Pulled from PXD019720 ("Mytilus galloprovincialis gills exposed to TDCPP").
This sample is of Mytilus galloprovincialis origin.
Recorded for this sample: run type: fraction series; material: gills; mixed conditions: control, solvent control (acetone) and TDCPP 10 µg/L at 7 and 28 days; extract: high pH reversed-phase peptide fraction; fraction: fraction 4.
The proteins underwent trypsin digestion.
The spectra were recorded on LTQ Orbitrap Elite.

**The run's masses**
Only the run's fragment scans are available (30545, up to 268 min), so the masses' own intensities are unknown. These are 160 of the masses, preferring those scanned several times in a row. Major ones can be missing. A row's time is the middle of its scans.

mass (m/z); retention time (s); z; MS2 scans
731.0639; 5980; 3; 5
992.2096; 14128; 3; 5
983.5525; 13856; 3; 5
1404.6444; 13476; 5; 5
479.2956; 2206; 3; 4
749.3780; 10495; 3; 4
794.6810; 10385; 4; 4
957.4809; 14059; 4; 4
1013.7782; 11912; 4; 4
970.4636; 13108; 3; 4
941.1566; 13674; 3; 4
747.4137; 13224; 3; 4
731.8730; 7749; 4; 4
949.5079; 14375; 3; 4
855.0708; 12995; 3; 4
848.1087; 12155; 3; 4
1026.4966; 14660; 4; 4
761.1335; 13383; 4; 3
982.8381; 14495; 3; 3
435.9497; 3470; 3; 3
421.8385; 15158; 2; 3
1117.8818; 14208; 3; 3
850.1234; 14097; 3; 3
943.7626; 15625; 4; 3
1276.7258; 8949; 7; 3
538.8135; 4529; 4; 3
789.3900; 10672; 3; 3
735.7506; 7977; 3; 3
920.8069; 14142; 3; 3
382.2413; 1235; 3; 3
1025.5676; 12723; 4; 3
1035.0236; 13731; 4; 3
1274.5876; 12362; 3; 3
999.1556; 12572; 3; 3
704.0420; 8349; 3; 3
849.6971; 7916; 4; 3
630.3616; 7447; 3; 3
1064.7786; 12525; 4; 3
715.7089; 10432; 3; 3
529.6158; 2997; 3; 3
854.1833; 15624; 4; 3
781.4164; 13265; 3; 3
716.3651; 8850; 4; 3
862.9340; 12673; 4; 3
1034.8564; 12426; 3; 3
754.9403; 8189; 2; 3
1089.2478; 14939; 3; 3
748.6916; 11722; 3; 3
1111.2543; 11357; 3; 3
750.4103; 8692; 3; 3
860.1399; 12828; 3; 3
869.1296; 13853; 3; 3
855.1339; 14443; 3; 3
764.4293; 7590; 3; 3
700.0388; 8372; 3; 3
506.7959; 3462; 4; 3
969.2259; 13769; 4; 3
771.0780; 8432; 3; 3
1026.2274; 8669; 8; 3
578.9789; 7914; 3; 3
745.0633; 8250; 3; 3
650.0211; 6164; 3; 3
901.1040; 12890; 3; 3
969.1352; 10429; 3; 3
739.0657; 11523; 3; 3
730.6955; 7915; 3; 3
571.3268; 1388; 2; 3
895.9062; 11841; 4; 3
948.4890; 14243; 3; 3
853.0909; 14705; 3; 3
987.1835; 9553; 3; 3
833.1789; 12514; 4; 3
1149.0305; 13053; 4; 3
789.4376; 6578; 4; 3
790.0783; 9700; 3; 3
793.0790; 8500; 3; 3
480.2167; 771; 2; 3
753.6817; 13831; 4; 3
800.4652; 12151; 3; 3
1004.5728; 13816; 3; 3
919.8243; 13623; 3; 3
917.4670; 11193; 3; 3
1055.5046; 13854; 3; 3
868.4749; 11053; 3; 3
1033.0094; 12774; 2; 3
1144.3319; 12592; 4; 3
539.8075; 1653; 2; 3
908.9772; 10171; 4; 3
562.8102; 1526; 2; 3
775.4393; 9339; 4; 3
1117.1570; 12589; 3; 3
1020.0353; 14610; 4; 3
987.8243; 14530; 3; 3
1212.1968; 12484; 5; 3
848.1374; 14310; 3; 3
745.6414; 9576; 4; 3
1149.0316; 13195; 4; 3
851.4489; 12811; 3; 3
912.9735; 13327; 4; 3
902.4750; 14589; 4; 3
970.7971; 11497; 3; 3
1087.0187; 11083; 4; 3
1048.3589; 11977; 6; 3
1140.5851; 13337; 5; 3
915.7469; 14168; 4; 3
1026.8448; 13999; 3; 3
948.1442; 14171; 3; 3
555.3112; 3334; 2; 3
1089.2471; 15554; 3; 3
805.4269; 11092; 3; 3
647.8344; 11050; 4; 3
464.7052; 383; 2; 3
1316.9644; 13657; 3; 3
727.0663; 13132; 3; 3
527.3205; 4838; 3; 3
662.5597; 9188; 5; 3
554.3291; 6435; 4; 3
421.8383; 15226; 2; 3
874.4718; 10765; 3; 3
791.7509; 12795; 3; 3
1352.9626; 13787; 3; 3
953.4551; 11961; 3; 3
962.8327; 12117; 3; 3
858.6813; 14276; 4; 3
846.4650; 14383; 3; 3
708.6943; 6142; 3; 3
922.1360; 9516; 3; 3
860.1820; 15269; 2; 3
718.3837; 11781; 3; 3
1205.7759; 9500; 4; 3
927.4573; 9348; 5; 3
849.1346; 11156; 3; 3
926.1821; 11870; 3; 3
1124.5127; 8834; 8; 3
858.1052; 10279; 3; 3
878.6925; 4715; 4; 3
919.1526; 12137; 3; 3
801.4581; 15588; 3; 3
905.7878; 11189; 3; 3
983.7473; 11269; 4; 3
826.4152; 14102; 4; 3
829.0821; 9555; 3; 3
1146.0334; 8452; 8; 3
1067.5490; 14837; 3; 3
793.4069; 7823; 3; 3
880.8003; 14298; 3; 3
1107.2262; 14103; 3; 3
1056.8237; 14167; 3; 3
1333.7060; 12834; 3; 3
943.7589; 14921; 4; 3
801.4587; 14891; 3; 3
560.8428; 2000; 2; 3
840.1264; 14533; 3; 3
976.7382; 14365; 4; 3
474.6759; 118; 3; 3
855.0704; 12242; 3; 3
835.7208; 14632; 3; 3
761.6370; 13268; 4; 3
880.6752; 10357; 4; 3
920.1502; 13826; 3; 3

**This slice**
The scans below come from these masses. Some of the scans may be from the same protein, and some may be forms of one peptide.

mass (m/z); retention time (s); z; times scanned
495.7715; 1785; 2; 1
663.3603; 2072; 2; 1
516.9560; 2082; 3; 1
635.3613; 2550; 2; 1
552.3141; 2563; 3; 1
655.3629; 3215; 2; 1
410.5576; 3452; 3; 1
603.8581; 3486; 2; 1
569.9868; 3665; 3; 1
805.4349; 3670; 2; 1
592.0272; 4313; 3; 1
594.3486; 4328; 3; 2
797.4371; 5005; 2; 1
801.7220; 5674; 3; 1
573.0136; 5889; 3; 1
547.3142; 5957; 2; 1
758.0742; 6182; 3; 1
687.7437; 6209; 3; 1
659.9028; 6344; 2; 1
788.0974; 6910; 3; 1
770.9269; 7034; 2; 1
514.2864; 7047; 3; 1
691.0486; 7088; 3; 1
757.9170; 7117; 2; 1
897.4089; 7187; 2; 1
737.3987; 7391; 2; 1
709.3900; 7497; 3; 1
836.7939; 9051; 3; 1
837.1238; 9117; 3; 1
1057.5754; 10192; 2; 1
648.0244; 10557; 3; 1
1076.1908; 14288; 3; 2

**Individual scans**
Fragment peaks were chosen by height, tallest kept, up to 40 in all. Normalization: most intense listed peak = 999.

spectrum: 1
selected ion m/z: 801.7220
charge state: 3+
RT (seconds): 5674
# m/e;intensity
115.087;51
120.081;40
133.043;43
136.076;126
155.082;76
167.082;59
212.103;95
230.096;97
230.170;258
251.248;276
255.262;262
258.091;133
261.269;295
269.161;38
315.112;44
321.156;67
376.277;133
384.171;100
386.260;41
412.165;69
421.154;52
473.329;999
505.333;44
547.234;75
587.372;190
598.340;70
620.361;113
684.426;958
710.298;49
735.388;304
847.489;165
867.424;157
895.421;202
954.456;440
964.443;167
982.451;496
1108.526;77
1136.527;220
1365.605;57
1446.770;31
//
Suggested sequence: FK[TMT6plex]DDC[Carbamidomethyl]SPGPC[Carbamidomethyl]YYPNPK[TMT6plex]
Confidence: very high, 99%
Peak labels: {"y2": 473.329, "y4": 684.426, "b6": 982.451, "a6": 954.456, "b4": 735.388, "cleaved tag": 230.170, "b8": 1136.527, "b5": 895.421, "y3": 587.372, "b6-H2O": 964.443, "y5": 847.489, "a5": 867.424, "int(PC[Carbamidomethyl])": 258.091, "y1": 376.277, "Y immonium": 136.076, "b3": 620.361, "int(PC[Carbamidomethyl]-CO)": 230.096, "int(PN)": 212.103, "a8": 1108.526, "int(PG)": 155.082, "int(PGPC[Carbamidomethyl])": 412.165, "int(PC[Carbamidomethyl]Y)": 421.154, "b2": 505.333, "int(GPC[Carbamidomethyl])": 315.112, "C(cam) immonium": 133.043, "F immonium": 120.081}

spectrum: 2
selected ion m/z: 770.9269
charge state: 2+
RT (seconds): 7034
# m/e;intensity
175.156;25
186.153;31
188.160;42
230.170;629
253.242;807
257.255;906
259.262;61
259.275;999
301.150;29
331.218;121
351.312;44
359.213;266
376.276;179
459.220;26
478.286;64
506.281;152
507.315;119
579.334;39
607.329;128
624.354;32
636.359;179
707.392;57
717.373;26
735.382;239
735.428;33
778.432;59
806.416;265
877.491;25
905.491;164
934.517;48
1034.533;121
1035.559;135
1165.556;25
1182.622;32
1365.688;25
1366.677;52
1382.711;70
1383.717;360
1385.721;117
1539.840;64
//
Suggested sequence: [TMT6plex]-EFTQAVEMK[TMT6plex]
Confidence: very high, 99%
Peak labels: {"cleaved tag": 230.170, "b1": 359.213, "b5": 806.416, "b4": 735.382, "y3": 636.359, "y1": 376.276, "b6": 905.491, "b2": 506.281, "y7": 1035.559, "b3": 607.329, "a1": 331.218, "b7": 1034.533, "y2": 507.315, "a2": 478.286, "a5": 778.432, "a4": 707.392, "y6": 934.517, "a3": 579.334, "y4": 735.428, "y8": 1182.622, "int(TQA)": 301.150, "b4-H2O": 717.373, "a6": 877.491, "b8": 1165.556}

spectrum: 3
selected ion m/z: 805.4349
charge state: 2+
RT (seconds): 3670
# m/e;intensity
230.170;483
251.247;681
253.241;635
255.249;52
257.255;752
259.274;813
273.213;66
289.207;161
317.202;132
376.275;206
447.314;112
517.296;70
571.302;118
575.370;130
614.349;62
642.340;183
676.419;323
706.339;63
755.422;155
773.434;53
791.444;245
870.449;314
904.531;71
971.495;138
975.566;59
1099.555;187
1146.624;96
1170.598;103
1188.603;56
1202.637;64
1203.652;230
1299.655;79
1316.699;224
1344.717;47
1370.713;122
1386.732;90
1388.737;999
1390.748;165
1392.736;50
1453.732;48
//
Suggested sequence: [TMT6plex]-SM[Oxidation]GNAIDTQAK[TMT6plex]
Confidence: very high, 99%
Peak labels: {"cleaved tag": 230.170, "y4": 676.419, "b7-CH4SO": 870.449, "y5": 791.444, "y1": 376.275, "b9-CH4SO": 1099.555, "b5-CH4SO": 642.340, "a1": 289.207, "b6-CH4SO": 755.422, "b8-CH4SO": 971.495, "b1": 317.202, "y3": 575.370, "b4-CH4SO": 571.302, "y2": 447.314, "b10-CH4SO": 1170.598, "y9": 1146.624, "y6": 904.531, "b5": 706.339, "y7": 975.566, "y5-H2O": 773.434}

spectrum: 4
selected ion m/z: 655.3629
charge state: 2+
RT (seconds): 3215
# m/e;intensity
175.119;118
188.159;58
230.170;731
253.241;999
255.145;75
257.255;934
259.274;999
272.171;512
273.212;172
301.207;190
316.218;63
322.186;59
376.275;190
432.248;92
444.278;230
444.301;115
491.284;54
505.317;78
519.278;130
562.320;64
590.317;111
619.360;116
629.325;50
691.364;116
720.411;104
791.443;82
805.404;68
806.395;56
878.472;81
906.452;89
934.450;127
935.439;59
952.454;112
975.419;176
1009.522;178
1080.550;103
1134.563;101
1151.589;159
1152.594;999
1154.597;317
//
Suggested sequence: [TMT6plex]-AMSATNEK[TMT6plex]
Confidence: very high, 99%
Peak labels: {"cleaved tag": 230.170, "b1": 301.207, "y1": 376.275, "y7": 1009.522, "a1": 273.212, "b3": 519.278, "b7": 934.450, "b5": 691.364, "y3": 619.360, "b4": 590.317, "y4": 720.411, "b2": 432.248, "a7": 906.452, "y5": 791.443, "y6": 878.472, "y2": 505.317, "b6": 805.404, "a4": 562.320, "a3": 491.284}

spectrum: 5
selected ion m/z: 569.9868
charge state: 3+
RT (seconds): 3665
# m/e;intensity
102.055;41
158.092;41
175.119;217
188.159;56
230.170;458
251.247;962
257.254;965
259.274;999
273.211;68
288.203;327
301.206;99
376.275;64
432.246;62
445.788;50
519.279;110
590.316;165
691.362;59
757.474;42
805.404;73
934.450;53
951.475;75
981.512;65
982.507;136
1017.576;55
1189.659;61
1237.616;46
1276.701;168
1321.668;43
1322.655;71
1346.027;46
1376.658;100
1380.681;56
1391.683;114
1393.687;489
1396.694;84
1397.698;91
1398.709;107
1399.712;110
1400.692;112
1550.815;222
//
Relative to scan 4, the neutral mass is about 398.23 Da heavier. Recurring here: that scan's b1, b2, b3, b4, b5, b6 and b7. Shifted by that mass: that scan's y3 to 1017.576 (y6 here), y5 to 1189.659 (y8 here), y6 to 1276.701 (y9 here).
Suggested sequence: [TMT6plex]-AMSATNEK[TMT6plex]EIR
Confidence: very high, 99%
Peak labels: {"cleaved tag": 230.170, "y2": 288.203, "y1": 175.119, "y9": 1276.701, "b4": 590.316, "b3": 519.279, "b1": 301.206, "b6": 805.404, "a1": 273.211, "b2": 432.246, "y8": 1189.659, "b5": 691.362, "y6": 1017.576, "b7": 934.450, "y4-NH3": 757.474, "E immonium": 102.055, "y1-NH3": 158.092}

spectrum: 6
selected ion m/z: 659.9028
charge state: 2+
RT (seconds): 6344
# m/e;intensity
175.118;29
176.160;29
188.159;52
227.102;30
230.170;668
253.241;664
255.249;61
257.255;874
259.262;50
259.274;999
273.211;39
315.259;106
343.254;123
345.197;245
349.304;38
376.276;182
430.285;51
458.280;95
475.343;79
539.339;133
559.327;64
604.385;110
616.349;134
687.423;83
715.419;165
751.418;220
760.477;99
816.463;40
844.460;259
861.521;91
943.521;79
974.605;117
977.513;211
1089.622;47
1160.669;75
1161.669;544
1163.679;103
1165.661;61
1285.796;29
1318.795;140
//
Suggested sequence: [TMT6plex]-DLTGVEVK[TMT6plex]
Confidence: very high, 99%
Peak labels: {"cleaved tag": 230.170, "b6": 844.460, "b1": 345.197, "y1": 376.276, "b5": 715.419, "p": 1318.795, "b4": 616.349, "y7": 974.605, "y3": 604.385, "y5": 760.477, "b2": 458.280, "y6": 861.521, "a5": 687.423, "b7": 943.521, "y2": 475.343, "b3": 559.327, "a2": 430.285, "a6": 816.463}

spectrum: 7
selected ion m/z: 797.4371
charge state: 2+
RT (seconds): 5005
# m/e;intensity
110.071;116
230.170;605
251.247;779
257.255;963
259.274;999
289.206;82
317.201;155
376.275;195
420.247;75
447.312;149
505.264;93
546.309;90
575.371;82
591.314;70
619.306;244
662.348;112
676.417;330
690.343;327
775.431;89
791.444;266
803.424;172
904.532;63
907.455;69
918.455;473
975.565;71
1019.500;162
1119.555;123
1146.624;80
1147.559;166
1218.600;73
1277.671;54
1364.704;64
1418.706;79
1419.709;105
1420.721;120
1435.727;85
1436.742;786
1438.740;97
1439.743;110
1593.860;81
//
Relative to scan 3, the neutral mass is about 16.00 Da lighter. The peaks in common include that scan's y1, y2, y3, y4, y5, y6, y7 and y9. Shifted by that mass: scan 3's b5 to 690.343.
Suggested sequence: [TMT6plex]-SMGNAIDTQAK[TMT6plex]
Confidence: very high, 99%
Peak labels: {"cleaved tag": 230.170, "b7": 918.455, "y4": 676.417, "b5": 690.343, "y5": 791.444, "b4": 619.306, "y1": 376.275, "b6": 803.424, "b9": 1147.559, "b8": 1019.500, "b1": 317.201, "y2": 447.312, "a5": 662.348, "b3": 505.264, "a6": 775.431, "a1": 289.206, "y3": 575.371, "p": 1593.860, "y9": 1146.624, "a2": 420.247, "b10": 1218.600, "y7": 975.565, "a4": 591.314, "y6": 904.532, "y10": 1277.671}

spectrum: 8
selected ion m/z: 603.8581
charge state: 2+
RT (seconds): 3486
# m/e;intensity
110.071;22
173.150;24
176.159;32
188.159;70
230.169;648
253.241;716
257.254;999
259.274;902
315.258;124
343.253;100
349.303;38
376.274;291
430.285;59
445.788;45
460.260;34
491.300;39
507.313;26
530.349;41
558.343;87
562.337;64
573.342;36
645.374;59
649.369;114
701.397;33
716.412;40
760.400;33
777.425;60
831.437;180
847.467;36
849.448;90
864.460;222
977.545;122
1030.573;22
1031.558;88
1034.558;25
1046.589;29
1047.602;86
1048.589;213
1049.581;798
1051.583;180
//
Suggested sequence: [TMT6plex]-LSQSADK[TMT6plex]
Confidence: very high, 99%
Peak labels: {"cleaved tag": 230.169, "y1": 376.274, "y6": 864.460, "b6": 831.437, "a1": 315.258, "y4": 649.369, "b1": 343.253, "b3": 558.343, "y3": 562.337, "y5": 777.425, "b4": 645.374, "b2": 430.285, "a3": 530.349, "b5": 716.412, "y2": 491.300, "y5-NH3": 760.400}

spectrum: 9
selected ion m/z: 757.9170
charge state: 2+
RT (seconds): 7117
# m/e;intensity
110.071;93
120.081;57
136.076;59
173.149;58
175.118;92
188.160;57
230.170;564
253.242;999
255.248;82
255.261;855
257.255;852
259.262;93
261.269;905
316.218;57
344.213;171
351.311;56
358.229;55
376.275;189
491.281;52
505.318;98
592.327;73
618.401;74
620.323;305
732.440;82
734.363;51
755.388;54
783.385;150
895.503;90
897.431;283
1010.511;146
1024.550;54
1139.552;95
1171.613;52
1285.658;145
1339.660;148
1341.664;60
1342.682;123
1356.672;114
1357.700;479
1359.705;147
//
Suggested sequence: [TMT6plex]-NFEYNLEK[TMT6plex]
Confidence: very high, 99%
Peak labels: {"cleaved tag": 230.170, "b3": 620.323, "b5": 897.431, "y1": 376.275, "b1": 344.213, "b4": 783.385, "b6": 1010.511, "y2": 505.318, "b7": 1139.552, "y5": 895.503, "y4": 732.440, "y3": 618.401, "a3": 592.327, "Y immonium": 136.076, "a1": 316.218, "F immonium": 120.081, "y6": 1024.550, "a4": 755.388, "y7": 1171.613, "b2": 491.281}

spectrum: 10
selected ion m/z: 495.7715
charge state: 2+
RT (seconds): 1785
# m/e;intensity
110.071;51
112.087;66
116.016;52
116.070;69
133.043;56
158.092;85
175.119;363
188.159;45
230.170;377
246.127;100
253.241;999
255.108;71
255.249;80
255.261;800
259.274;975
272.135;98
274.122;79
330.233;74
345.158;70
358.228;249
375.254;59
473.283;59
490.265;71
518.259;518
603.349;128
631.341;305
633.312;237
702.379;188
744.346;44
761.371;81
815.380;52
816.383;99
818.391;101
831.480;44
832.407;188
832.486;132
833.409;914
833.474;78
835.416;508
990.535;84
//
Suggested sequence: [TMT6plex]-AGC[Carbamidomethyl]INAR
Confidence: low, 40%
Runners-up: [TMT6plex]-AGC[Carbamidomethyl]IANR - very low, 5%
The order of two neighbouring residues is in doubt.
Peak labels for the leading candidate: {"b3": 518.259, "cleaved tag": 230.170, "y1": 175.119, "b4": 631.341, "b2": 358.228, "y5": 633.312, "a4": 603.349, "y1-NH3": 158.092, "p": 990.535, "a2": 330.233, "a3": 490.265, "R-NH3 immonium": 112.087, "y4": 473.283, "C(cam) immonium": 133.043}

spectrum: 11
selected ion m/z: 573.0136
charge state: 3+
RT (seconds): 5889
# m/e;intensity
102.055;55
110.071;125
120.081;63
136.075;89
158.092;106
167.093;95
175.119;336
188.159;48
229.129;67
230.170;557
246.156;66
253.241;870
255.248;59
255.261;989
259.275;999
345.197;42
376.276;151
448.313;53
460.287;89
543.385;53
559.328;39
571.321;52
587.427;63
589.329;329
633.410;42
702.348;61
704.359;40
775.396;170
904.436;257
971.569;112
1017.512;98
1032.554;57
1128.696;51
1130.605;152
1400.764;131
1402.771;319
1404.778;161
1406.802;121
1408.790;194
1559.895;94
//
Suggested sequence: [TMT6plex]-K[TMT6plex]LIEADETLAR
Confidence: very high, 99%
Peak labels: {"cleaved tag": 230.170, "y1": 175.119, "y5": 589.329, "y8": 904.436, "y7": 775.396, "y10": 1130.605, "y1-NH3": 158.092, "y9": 1017.512, "y4": 460.287, "y2-NH3": 229.129, "y2": 246.156, "b1": 587.427, "E immonium": 102.055, "y5-H2O": 571.321, "b6": 1128.696, "y6": 704.359}

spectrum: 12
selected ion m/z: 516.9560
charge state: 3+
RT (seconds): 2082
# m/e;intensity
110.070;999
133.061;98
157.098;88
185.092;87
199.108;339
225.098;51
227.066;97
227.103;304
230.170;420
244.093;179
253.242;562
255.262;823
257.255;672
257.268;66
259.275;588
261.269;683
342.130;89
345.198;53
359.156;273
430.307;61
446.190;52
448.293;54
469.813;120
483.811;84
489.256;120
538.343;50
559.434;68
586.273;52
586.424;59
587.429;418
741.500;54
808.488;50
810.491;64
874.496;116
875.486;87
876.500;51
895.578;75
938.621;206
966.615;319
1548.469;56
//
Suggested sequence: [TMT6plex]-K[TMT6plex]PGPGAHSPEN
Confidence: very high, 99%
Peak labels: {"H immonium": 110.070, "cleaved tag": 230.170, "b1": 587.429, "b6": 966.615, "y3": 359.156, "a6": 938.621, "y2-H2O": 244.093, "y1": 133.061, "y3-NH3": 342.130, "b6++": 483.811, "b5": 895.578, "a1": 559.434, "b5++": 448.293, "b3": 741.500, "y4": 446.190}

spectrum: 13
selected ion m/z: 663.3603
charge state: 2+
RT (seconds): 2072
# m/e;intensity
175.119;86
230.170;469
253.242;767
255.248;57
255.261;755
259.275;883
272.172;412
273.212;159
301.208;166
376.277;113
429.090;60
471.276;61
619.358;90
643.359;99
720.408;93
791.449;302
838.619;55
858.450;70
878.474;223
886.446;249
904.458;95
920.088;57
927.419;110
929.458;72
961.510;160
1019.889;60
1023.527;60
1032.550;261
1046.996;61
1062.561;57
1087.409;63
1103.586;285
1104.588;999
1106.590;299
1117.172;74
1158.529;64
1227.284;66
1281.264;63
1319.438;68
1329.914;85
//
Relative to scan 4, the neutral mass is about 15.99 Da heavier. The peaks in common include scan 4's b1, y1, y3, y4, y5 and y6.
Suggested sequence: [TMT6plex]-AM[Oxidation]SATNEK[TMT6plex]
Confidence: high, 90%
Peak labels: {"cleaved tag": 230.170, "y5": 791.449, "b7-CH4SO": 886.446, "y6": 878.474, "b1": 301.208, "y7-CH4SO": 961.510, "a1": 273.212, "y1": 376.277, "b5-CH4SO": 643.359, "y4": 720.408, "y3": 619.358, "b3-CH4SO": 471.276}

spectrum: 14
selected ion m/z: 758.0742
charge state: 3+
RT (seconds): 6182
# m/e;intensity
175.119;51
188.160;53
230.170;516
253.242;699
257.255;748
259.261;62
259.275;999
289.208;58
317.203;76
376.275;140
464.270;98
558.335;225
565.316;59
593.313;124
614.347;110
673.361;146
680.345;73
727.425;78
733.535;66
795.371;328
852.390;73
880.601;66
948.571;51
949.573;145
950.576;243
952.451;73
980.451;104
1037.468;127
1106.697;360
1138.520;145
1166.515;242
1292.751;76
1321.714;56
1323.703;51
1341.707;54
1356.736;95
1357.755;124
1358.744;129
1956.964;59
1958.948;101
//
Suggested sequence: [TMT6plex]-SFESDGQGEPEFK[TMT6plex]K[TMT6plex]
Confidence: very high, 99%
Peak labels: {"cleaved tag": 230.170, "y5": 1106.697, "b5": 795.371, "b9": 1166.515, "a9": 1138.520, "y1": 376.275, "b8": 1037.468, "b3": 593.313, "b7": 980.451, "b2": 464.270, "b1": 317.203, "y7": 1292.751, "b6": 852.390, "a7": 952.451, "b4": 680.345, "y2": 733.535, "y3": 880.601, "a3": 565.316, "a1": 289.208}

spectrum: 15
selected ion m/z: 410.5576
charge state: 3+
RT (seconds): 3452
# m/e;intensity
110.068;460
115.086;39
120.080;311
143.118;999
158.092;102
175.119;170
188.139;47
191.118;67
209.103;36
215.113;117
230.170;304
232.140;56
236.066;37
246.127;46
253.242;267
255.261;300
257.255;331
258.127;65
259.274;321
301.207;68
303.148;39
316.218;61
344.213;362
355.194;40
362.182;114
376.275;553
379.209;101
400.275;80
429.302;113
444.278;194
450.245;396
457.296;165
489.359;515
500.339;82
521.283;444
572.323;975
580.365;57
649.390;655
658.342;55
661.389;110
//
Suggested sequence: [TMT6plex]-NIDHAAFGR
Confidence: very high, 99%
Peak labels: {"b3": 572.323, "y5": 521.283, "y4": 450.245, "b1": 344.213, "F immonium": 120.080, "cleaved tag": 230.170, "y1": 175.119, "b2": 457.296, "y2-NH3": 215.113, "y3-NH3": 362.182, "a2": 429.302, "y1-NH3": 158.092, "y3": 379.209, "a1": 316.218, "y2": 232.140, "y6": 658.342, "b4++": 355.194, "int(HA)": 209.103}

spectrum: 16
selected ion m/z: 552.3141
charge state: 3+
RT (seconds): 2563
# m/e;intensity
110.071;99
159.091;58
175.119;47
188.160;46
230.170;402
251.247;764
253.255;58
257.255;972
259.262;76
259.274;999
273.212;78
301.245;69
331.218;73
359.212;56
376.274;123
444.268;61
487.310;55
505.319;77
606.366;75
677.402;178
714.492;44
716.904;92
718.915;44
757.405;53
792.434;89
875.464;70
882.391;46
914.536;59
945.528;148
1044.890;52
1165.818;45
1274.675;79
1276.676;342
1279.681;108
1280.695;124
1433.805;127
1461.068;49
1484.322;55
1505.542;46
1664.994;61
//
Suggested sequence: [TMT6plex]-EK[TMT6plex]M[Oxidation]DATEK[TMT6plex]
Confidence: high, 90%
Peak labels: {"cleaved tag": 230.170, "y4": 677.402, "y1": 376.274, "y5": 792.434, "y2": 505.319, "y3": 606.366, "a1": 331.218, "y6-CH4SO": 875.464, "b4-CH4SO": 914.536, "b1": 359.212, "y2-H2O": 487.310}

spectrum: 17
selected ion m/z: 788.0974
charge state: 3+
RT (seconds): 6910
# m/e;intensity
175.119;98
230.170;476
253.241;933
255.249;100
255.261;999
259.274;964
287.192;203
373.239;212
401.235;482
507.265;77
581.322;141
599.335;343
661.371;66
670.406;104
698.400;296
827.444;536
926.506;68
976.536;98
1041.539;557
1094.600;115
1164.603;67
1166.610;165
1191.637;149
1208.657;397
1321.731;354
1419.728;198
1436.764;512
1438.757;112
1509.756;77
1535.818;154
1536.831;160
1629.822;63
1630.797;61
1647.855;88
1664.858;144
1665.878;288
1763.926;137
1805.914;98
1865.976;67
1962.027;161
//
Suggested sequence: [TMT6plex]-GNPTVEVDLNTEK[TMT6plex]GQFR
Confidence: very high, 99%
Peak labels: {"b8": 1041.539, "b6": 827.444, "y10": 1436.764, "b2": 401.235, "cleaved tag": 230.170, "y8": 1208.657, "y9": 1321.731, "b4": 599.335, "b5": 698.400, "a2": 373.239, "b1": 287.192, "y10-NH3": 1419.728, "y15": 1962.027, "y11 isotope": 1536.831, "y11": 1535.818, "y8-NH3": 1191.637, "y12": 1664.858, "b4-H2O": 581.322, "y13": 1763.926, "y7": 1094.600, "a5": 670.406, "y1": 175.119, "y6-NH3": 976.536, "y12-NH3": 1647.855, "y4": 507.265, "b7": 926.506, "y9++": 661.371}

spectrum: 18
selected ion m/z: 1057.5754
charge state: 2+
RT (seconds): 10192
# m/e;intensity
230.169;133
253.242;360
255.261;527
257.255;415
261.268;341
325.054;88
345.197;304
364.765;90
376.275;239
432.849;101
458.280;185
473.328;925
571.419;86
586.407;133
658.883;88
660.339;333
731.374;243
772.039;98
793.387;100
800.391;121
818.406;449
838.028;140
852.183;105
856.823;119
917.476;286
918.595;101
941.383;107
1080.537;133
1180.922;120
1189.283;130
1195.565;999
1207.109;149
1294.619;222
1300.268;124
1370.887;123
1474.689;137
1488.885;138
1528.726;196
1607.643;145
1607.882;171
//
Suggested sequence: [TMT6plex]-DISDASVYDVYALPK[TMT6plex]
Confidence: very high, 99%
Peak labels: {"b9": 1195.565, "y2": 473.328, "b6": 818.406, "b4": 660.339, "b1": 345.197, "b7": 917.476, "b5": 731.374, "y1": 376.275, "b10": 1294.619, "b12": 1528.726, "b2": 458.280, "b8": 1080.537, "y3": 586.407, "cleaved tag": 230.169, "b6-H2O": 800.391}

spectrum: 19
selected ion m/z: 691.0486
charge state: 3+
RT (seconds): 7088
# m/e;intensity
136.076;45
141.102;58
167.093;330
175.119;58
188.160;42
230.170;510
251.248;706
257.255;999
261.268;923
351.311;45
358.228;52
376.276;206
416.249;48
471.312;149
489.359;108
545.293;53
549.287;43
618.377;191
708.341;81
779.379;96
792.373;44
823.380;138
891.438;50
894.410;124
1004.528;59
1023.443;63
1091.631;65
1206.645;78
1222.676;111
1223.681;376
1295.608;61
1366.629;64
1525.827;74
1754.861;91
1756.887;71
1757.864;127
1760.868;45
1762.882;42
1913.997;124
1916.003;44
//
Suggested sequence: [TMT6plex]-WEYDASK[TMT6plex]DEIK[TMT6plex]
Confidence: high, 90%
Peak labels: {"cleaved tag": 230.170, "y1": 376.276, "b4": 823.380, "y2": 489.359, "b2": 545.293, "b1": 416.249, "Y immonium": 136.076}

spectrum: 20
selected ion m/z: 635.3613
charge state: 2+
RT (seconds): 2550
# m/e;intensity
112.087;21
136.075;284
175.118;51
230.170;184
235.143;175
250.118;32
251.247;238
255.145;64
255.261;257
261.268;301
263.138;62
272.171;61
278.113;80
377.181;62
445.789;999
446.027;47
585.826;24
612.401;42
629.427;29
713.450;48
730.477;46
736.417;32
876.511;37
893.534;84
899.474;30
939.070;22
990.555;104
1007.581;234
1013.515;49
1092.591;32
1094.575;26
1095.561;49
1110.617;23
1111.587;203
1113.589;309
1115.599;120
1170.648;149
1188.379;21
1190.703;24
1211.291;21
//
Suggested sequence: VYNYTK[TMT6plex]PR
Confidence: very high, 99%
Peak labels: {"Y immonium": 136.075, "y6": 1007.581, "cleaved tag": 230.170, "a2": 235.143, "y7": 1170.648, "y6-NH3": 990.555, "y5": 893.534, "y2-NH3": 255.145, "b3": 377.181, "b2": 263.138, "y2": 272.171, "y1": 175.118, "y4-NH3": 713.450, "y4": 730.477, "y3-NH3": 612.401, "y5-NH3": 876.511, "int(NYTK[TMT6plex])": 736.417, "y3": 629.427, "y7++": 585.826, "R-NH3 immonium": 112.087}

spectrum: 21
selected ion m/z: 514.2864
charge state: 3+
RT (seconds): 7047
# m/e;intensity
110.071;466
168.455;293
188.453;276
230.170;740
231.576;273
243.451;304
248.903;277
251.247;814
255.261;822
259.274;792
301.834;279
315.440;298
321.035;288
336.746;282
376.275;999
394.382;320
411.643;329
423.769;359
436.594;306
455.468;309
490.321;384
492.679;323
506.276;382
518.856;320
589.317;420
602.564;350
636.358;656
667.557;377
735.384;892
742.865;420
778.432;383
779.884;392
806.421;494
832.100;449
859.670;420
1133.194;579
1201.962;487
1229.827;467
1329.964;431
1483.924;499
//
The same neutral mass as scan 2, in a different charge state and at about the same time. The peaks in common include that scan's b2, b4, b5, y1 and y3.
Suggested sequence: [TMT6plex]-EFTQAVEMK[TMT6plex]
Confidence: very high, 98%
Peak labels: {"y1": 376.275, "b4": 735.384, "cleaved tag": 230.170, "y3": 636.358, "b5": 806.421, "b3-H2O": 589.317, "a5": 778.432, "b2": 506.276}

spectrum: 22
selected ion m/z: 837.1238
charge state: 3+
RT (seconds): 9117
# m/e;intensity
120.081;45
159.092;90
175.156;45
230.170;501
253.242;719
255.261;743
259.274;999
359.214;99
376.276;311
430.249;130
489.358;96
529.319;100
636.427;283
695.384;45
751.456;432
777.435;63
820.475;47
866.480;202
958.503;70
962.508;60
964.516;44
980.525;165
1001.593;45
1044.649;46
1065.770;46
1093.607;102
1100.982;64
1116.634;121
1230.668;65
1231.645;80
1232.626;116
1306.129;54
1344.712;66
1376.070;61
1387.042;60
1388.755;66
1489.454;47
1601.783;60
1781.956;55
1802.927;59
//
Suggested sequence: [TMT6plex]-EAVK[TMT6plex]DDNWLNN[Deamidated]DFIK[TMT6plex]
Confidence: very high, 99%
Peak labels: {"cleaved tag": 230.170, "y4": 751.456, "y1": 376.276, "y3": 636.427, "y5": 866.480, "y6": 980.525, "b2": 430.249, "b6": 1116.634, "y7": 1093.607, "b3": 529.319, "b1": 359.214, "y2": 489.358, "W immonium": 159.092, "b7": 1230.668, "y6-H2O": 962.508, "F immonium": 120.081, "b5": 1001.593}

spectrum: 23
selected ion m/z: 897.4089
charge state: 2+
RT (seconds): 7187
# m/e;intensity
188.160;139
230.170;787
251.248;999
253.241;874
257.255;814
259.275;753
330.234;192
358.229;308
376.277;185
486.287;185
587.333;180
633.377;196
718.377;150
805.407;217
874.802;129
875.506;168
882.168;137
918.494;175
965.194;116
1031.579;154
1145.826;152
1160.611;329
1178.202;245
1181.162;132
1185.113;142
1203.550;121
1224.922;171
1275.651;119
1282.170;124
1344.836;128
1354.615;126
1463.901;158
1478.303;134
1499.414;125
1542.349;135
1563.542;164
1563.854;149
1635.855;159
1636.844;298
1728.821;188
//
Suggested sequence: none found

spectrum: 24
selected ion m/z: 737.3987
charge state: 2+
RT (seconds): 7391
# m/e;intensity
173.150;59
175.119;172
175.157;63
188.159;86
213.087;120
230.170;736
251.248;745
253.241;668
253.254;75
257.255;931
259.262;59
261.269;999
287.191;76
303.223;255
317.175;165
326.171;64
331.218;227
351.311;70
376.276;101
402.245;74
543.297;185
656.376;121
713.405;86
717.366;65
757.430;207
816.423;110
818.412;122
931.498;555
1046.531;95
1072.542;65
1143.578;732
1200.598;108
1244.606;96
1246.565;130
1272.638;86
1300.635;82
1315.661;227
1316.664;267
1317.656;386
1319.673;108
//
Suggested sequence: [TMT6plex]-TPDLTWEQVR
Confidence: very high, 99%
Peak labels: {"cleaved tag": 230.170, "y9": 1143.578, "y7": 931.498, "a1": 303.223, "b1": 331.218, "b5": 757.430, "b3": 543.297, "y1": 175.119, "y6": 818.412, "b4": 656.376, "b8": 1200.598, "y8": 1046.531, "y3": 402.245, "b7": 1072.542, "y5": 717.366, "int(PDL)": 326.171}

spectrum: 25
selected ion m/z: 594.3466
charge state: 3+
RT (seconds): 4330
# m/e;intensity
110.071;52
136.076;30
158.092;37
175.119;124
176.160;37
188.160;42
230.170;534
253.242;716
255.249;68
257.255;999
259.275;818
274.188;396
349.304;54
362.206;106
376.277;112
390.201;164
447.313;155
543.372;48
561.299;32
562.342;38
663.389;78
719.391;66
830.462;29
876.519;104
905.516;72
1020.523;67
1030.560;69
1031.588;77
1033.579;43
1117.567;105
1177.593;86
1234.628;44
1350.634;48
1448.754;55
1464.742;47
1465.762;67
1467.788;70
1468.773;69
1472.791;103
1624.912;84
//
Suggested sequence: [TMT6plex]-SK[TMT6plex]SDLETDAK[TMT6plex]
Confidence: high, 90%
Peak labels: {"cleaved tag": 230.170, "y2": 447.313, "y1": 376.277, "b4": 876.519, "y4": 663.389, "y6": 905.516, "y3": 562.342}

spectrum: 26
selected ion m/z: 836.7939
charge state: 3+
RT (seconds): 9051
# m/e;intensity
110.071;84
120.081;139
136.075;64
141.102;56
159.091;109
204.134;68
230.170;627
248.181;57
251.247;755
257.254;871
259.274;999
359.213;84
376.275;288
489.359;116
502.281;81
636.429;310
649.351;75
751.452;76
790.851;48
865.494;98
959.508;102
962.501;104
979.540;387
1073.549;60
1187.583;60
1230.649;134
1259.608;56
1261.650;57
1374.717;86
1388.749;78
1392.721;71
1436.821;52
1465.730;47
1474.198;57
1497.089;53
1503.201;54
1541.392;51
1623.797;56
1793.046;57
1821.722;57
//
Relative to scan 22, the neutral mass is about 0.99 Da lighter. Recurring here: scan 22's b1, b7, y1, y2, y3 and y4. Moved by the same mass: that scan's y5 to 865.494, y6 to 979.540.
Suggested sequence: [TMT6plex]-EAVK[TMT6plex]DDNWLNNDFIK[TMT6plex]
Confidence: very high, 99%
Peak labels: {"cleaved tag": 230.170, "y6": 979.540, "y3": 636.429, "y1": 376.275, "F immonium": 120.081, "b7": 1230.649, "y2": 489.359, "W immonium": 159.091, "y6-NH3": 962.501, "y5": 865.494, "y9-H2O": 1374.717, "b1": 359.213, "y4": 751.452, "y9": 1392.721}

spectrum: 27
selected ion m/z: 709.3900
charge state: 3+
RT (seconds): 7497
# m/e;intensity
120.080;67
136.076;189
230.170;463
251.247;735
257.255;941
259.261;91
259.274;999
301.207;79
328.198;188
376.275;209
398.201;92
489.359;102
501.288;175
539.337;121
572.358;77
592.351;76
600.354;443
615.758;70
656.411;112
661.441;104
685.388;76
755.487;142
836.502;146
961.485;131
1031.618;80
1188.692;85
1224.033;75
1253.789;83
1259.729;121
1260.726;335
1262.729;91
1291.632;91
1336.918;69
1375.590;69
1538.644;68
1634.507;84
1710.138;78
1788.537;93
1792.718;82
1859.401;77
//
Suggested sequence: [TMT6plex]-APGAGTYNVTEPSIYK[TMT6plex]
Confidence: high, 90%
Peak labels: {"cleaved tag": 230.170, "y1": 376.275, "Y immonium": 136.076, "y5": 836.502, "b8": 961.485, "y2": 539.337, "b1": 301.207}

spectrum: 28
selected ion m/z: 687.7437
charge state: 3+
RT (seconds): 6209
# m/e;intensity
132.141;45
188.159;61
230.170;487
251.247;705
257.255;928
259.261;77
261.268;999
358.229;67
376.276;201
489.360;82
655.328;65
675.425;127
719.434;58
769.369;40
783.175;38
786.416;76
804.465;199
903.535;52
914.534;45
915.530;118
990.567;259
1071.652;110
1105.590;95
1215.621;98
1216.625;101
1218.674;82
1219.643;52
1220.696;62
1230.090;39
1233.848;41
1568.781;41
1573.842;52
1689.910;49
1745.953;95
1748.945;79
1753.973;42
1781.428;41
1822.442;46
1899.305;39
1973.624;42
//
Suggested sequence: [TMT6plex]-QK[TMT6plex]QLDSVEGELK[TMT6plex]
Confidence: very high, 99%
Peak labels: {"cleaved tag": 230.170, "y7": 990.567, "y1": 376.276, "y5": 804.465, "y4": 675.425, "b5": 1071.652, "y8": 1105.590, "y2": 489.360, "y9": 1218.674, "b1": 358.229, "y6": 903.535}

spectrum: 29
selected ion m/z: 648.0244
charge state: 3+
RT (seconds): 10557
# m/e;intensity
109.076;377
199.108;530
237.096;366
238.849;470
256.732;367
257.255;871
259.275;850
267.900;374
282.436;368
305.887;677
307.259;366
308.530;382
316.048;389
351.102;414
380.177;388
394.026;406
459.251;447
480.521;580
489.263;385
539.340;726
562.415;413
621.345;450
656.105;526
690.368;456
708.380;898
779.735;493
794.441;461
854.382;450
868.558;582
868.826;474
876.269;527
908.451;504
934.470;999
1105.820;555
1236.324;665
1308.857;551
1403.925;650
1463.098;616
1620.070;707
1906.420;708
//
Suggested sequence: [TMT6plex]-DYLSPEALGDLYK[TMT6plex]
Confidence: high, 90%
Peak labels: {"b6": 934.470, "b4": 708.380, "y2": 539.340, "b4-H2O": 690.368, "b3": 621.345}

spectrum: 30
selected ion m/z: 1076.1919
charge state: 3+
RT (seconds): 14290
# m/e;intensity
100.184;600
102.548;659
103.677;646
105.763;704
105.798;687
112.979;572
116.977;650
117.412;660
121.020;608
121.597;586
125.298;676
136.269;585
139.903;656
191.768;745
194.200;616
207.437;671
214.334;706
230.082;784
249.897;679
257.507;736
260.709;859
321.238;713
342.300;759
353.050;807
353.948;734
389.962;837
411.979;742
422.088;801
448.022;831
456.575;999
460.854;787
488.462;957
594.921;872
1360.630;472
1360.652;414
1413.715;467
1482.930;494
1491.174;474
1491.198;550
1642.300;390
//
Suggested sequence: unknown

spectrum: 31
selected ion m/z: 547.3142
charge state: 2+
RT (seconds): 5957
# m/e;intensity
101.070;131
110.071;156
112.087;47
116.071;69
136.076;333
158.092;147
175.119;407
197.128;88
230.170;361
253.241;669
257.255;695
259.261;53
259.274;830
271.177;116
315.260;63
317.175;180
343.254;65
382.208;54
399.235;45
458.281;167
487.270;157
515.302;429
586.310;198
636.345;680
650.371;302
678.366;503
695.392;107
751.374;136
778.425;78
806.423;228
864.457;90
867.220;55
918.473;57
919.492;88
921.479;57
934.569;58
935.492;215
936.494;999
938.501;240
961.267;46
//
Suggested sequence: [TMT6plex]-LDGYQLR
Confidence: very high, 99%
Peak labels: {"y5": 636.345, "b4": 678.366, "b3": 515.302, "y1": 175.119, "cleaved tag": 230.170, "Y immonium": 136.076, "a4": 650.371, "b5": 806.423, "b2": 458.281, "y1-NH3": 158.092, "y6": 751.374, "Q immonium": 101.070, "y2-NH3": 271.177, "a5": 778.425, "b1": 343.254, "a1": 315.260, "R-NH3 immonium": 112.087, "y3-NH3": 399.235}

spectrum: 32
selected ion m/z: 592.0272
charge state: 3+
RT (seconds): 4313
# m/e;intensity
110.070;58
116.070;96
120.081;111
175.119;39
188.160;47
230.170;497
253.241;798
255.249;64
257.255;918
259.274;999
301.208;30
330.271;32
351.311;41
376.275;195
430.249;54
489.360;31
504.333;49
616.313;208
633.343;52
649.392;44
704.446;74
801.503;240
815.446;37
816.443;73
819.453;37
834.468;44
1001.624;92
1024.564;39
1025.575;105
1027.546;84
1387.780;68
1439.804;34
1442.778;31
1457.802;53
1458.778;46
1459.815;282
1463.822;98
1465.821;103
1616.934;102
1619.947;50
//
Suggested sequence: [TMT6plex]-AEADK[TMT6plex]PLSGAK[TMT6plex]
Confidence: high, 90%
Peak labels: {"cleaved tag": 230.170, "y6": 801.503, "b4": 616.313, "y1": 376.275, "y5": 704.446, "b2": 430.249, "y3": 504.333, "b1": 301.208}

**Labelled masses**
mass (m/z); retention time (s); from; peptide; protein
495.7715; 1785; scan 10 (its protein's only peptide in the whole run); [TMT6plex]-AGC[Carbamidomethyl]INAR (only a guess); Ig-like domain-containing protein (A0A8B6F1Z2), if the peptide is right (rests on one peptide)
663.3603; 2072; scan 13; [TMT6plex]-AM[Oxidation]SATNEK[TMT6plex]; Oligomycin sensitivity conferral protein (A0A8B6F8A8)
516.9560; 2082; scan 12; [TMT6plex]-K[TMT6plex]PGPGAHSPEN; Outer dense fiber protein 3 (A0A8B6DJ12)
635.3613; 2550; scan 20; VYNYTK[TMT6plex]PR; Outer dense fiber protein 3 (A0A8B6DJ12)
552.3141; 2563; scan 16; [TMT6plex]-EK[TMT6plex]M[Oxidation]DATEK[TMT6plex]; Malate dehydrogenase (Q3S892)
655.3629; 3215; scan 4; [TMT6plex]-AMSATNEK[TMT6plex]; Oligomycin sensitivity conferral protein (A0A8B6F8A8)
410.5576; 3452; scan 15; [TMT6plex]-NIDHAAFGR; Adenosylhomocysteinase (A0A8B6G4Q1)
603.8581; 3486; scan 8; [TMT6plex]-LSQSADK[TMT6plex]; Isoleucine--tRNA ligase, cytoplasmic (A0A8B6DZ60)
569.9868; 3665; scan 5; [TMT6plex]-AMSATNEK[TMT6plex]EIR; Oligomycin sensitivity conferral protein (A0A8B6F8A8)
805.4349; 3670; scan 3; [TMT6plex]-SM[Oxidation]GNAIDTQAK[TMT6plex]; Malate dehydrogenase (Q3S892)
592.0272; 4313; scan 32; [TMT6plex]-AEADK[TMT6plex]PLSGAK[TMT6plex]; Adenosylhomocysteinase (A0A8B6G4Q1)
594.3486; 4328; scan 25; [TMT6plex]-SK[TMT6plex]SDLETDAK[TMT6plex]; Receptor-interacting serine/threonine-protein kinase 1 (A0A8B6D6Q9)
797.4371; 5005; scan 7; [TMT6plex]-SMGNAIDTQAK[TMT6plex]; Malate dehydrogenase (Q3S892)
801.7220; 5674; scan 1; FK[TMT6plex]DDC[Carbamidomethyl]SPGPC[Carbamidomethyl]YYPNPK[TMT6plex]; Outer dense fiber protein 3 (A0A8B6DJ12)
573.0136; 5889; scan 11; [TMT6plex]-K[TMT6plex]LIEADETLAR; Receptor-interacting serine/threonine-protein kinase 1 (A0A8B6D6Q9)
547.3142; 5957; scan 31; [TMT6plex]-LDGYQLR; Receptor-interacting serine/threonine-protein kinase 1 (A0A8B6D6Q9)
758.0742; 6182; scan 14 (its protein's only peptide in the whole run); [TMT6plex]-SFESDGQGEPEFK[TMT6plex]K[TMT6plex]; Far upstream element-binding protein (A0A8B6FTA2) (rests on one peptide)
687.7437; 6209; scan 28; [TMT6plex]-QK[TMT6plex]QLDSVEGELK[TMT6plex]; Oligomycin sensitivity conferral protein (A0A8B6F8A8)
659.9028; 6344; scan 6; [TMT6plex]-DLTGVEVK[TMT6plex]; Isoleucine--tRNA ligase, cytoplasmic (A0A8B6DZ60)
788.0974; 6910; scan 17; [TMT6plex]-GNPTVEVDLNTEK[TMT6plex]GQFR; Enolase (A0A8B6C2P9)
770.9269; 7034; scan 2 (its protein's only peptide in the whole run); [TMT6plex]-EFTQAVEMK[TMT6plex]; Prohibitin (A0A8B6G5S6) (rests on one peptide)
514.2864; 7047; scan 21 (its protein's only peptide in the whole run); [TMT6plex]-EFTQAVEMK[TMT6plex]; Prohibitin (A0A8B6G5S6) (rests on one peptide)
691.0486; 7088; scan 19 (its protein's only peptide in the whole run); [TMT6plex]-WEYDASK[TMT6plex]DEIK[TMT6plex]; DOMON domain-containing protein (A0A8B6E7W6) (rests on one peptide)
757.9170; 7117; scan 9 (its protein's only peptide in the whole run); [TMT6plex]-NFEYNLEK[TMT6plex]; non-specific serine/threonine protein kinase (A0A8B6DTD9) (rests on one peptide)
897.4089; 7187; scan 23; unlabelled; -
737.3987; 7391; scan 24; [TMT6plex]-TPDLTWEQVR; Adenosylhomocysteinase (A0A8B6G4Q1)
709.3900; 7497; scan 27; [TMT6plex]-APGAGTYNVTEPSIYK[TMT6plex]; Outer dense fiber protein 3 (A0A8B6DJ12)
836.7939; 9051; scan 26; [TMT6plex]-EAVK[TMT6plex]DDNWLNNDFIK[TMT6plex]; Malate dehydrogenase (Q3S892)
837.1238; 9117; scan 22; [TMT6plex]-EAVK[TMT6plex]DDNWLNN[Deamidated]DFIK[TMT6plex]; Malate dehydrogenase (Q3S892)
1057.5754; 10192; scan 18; [TMT6plex]-DISDASVYDVYALPK[TMT6plex]; 40S ribosomal protein S26 (A0A8B6EK07)
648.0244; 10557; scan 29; [TMT6plex]-DYLSPEALGDLYK[TMT6plex]; a variant or close relative of Enolase (A0A8B6C2P9)
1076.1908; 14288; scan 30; unlabelled; -

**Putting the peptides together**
- Scans 1, 12, 20 and 27: 4 peptides of Outer dense fiber protein 3 (MGAL_10B080979, A0A8B6DJ12). These scans cover residues 2-9, 55-70, 176-191 and 212-222 of its 252 residues.
- Scans 3, 7, 16, 22 and 26: 3 peptides of Malate dehydrogenase (MGAL_10B049307, Q3S892). These scans cover residues 111-121, 211-225 and 311-318 of its 333 residues.
- Scans 4, 5, 13 and 28: 3 peptides of Oligomycin sensitivity conferral protein (MGAL_10B052237, A0A8B6F8A8). These scans cover residues 47-58 and 144-154 of its 209 residues.
- Scans 6 and 8: 2 peptides of Isoleucine--tRNA ligase, cytoplasmic (MGAL_10B019699, A0A8B6DZ60). These scans cover residues 490-497 and 1245-1251 of its 1274 residues.
- Scans 11, 25 and 31: 3 peptides of Receptor-interacting serine/threonine-protein kinase 1 (MGAL_10B040088, A0A8B6D6Q9). These scans cover residues 430-440, 695-701 and 872-881 of its 1051 residues.
- Scans 15, 24 and 32: 3 peptides of Adenosylhomocysteinase (MGAL_10B038663, A0A8B6G4Q1). These scans cover residues 315-323, 343-353 and 617-626 of its 774 residues.
- Scans 17 and 29: 2 peptides of Enolase (MGAL_10B060766, A0A8B6C2P9) or of its close relatives.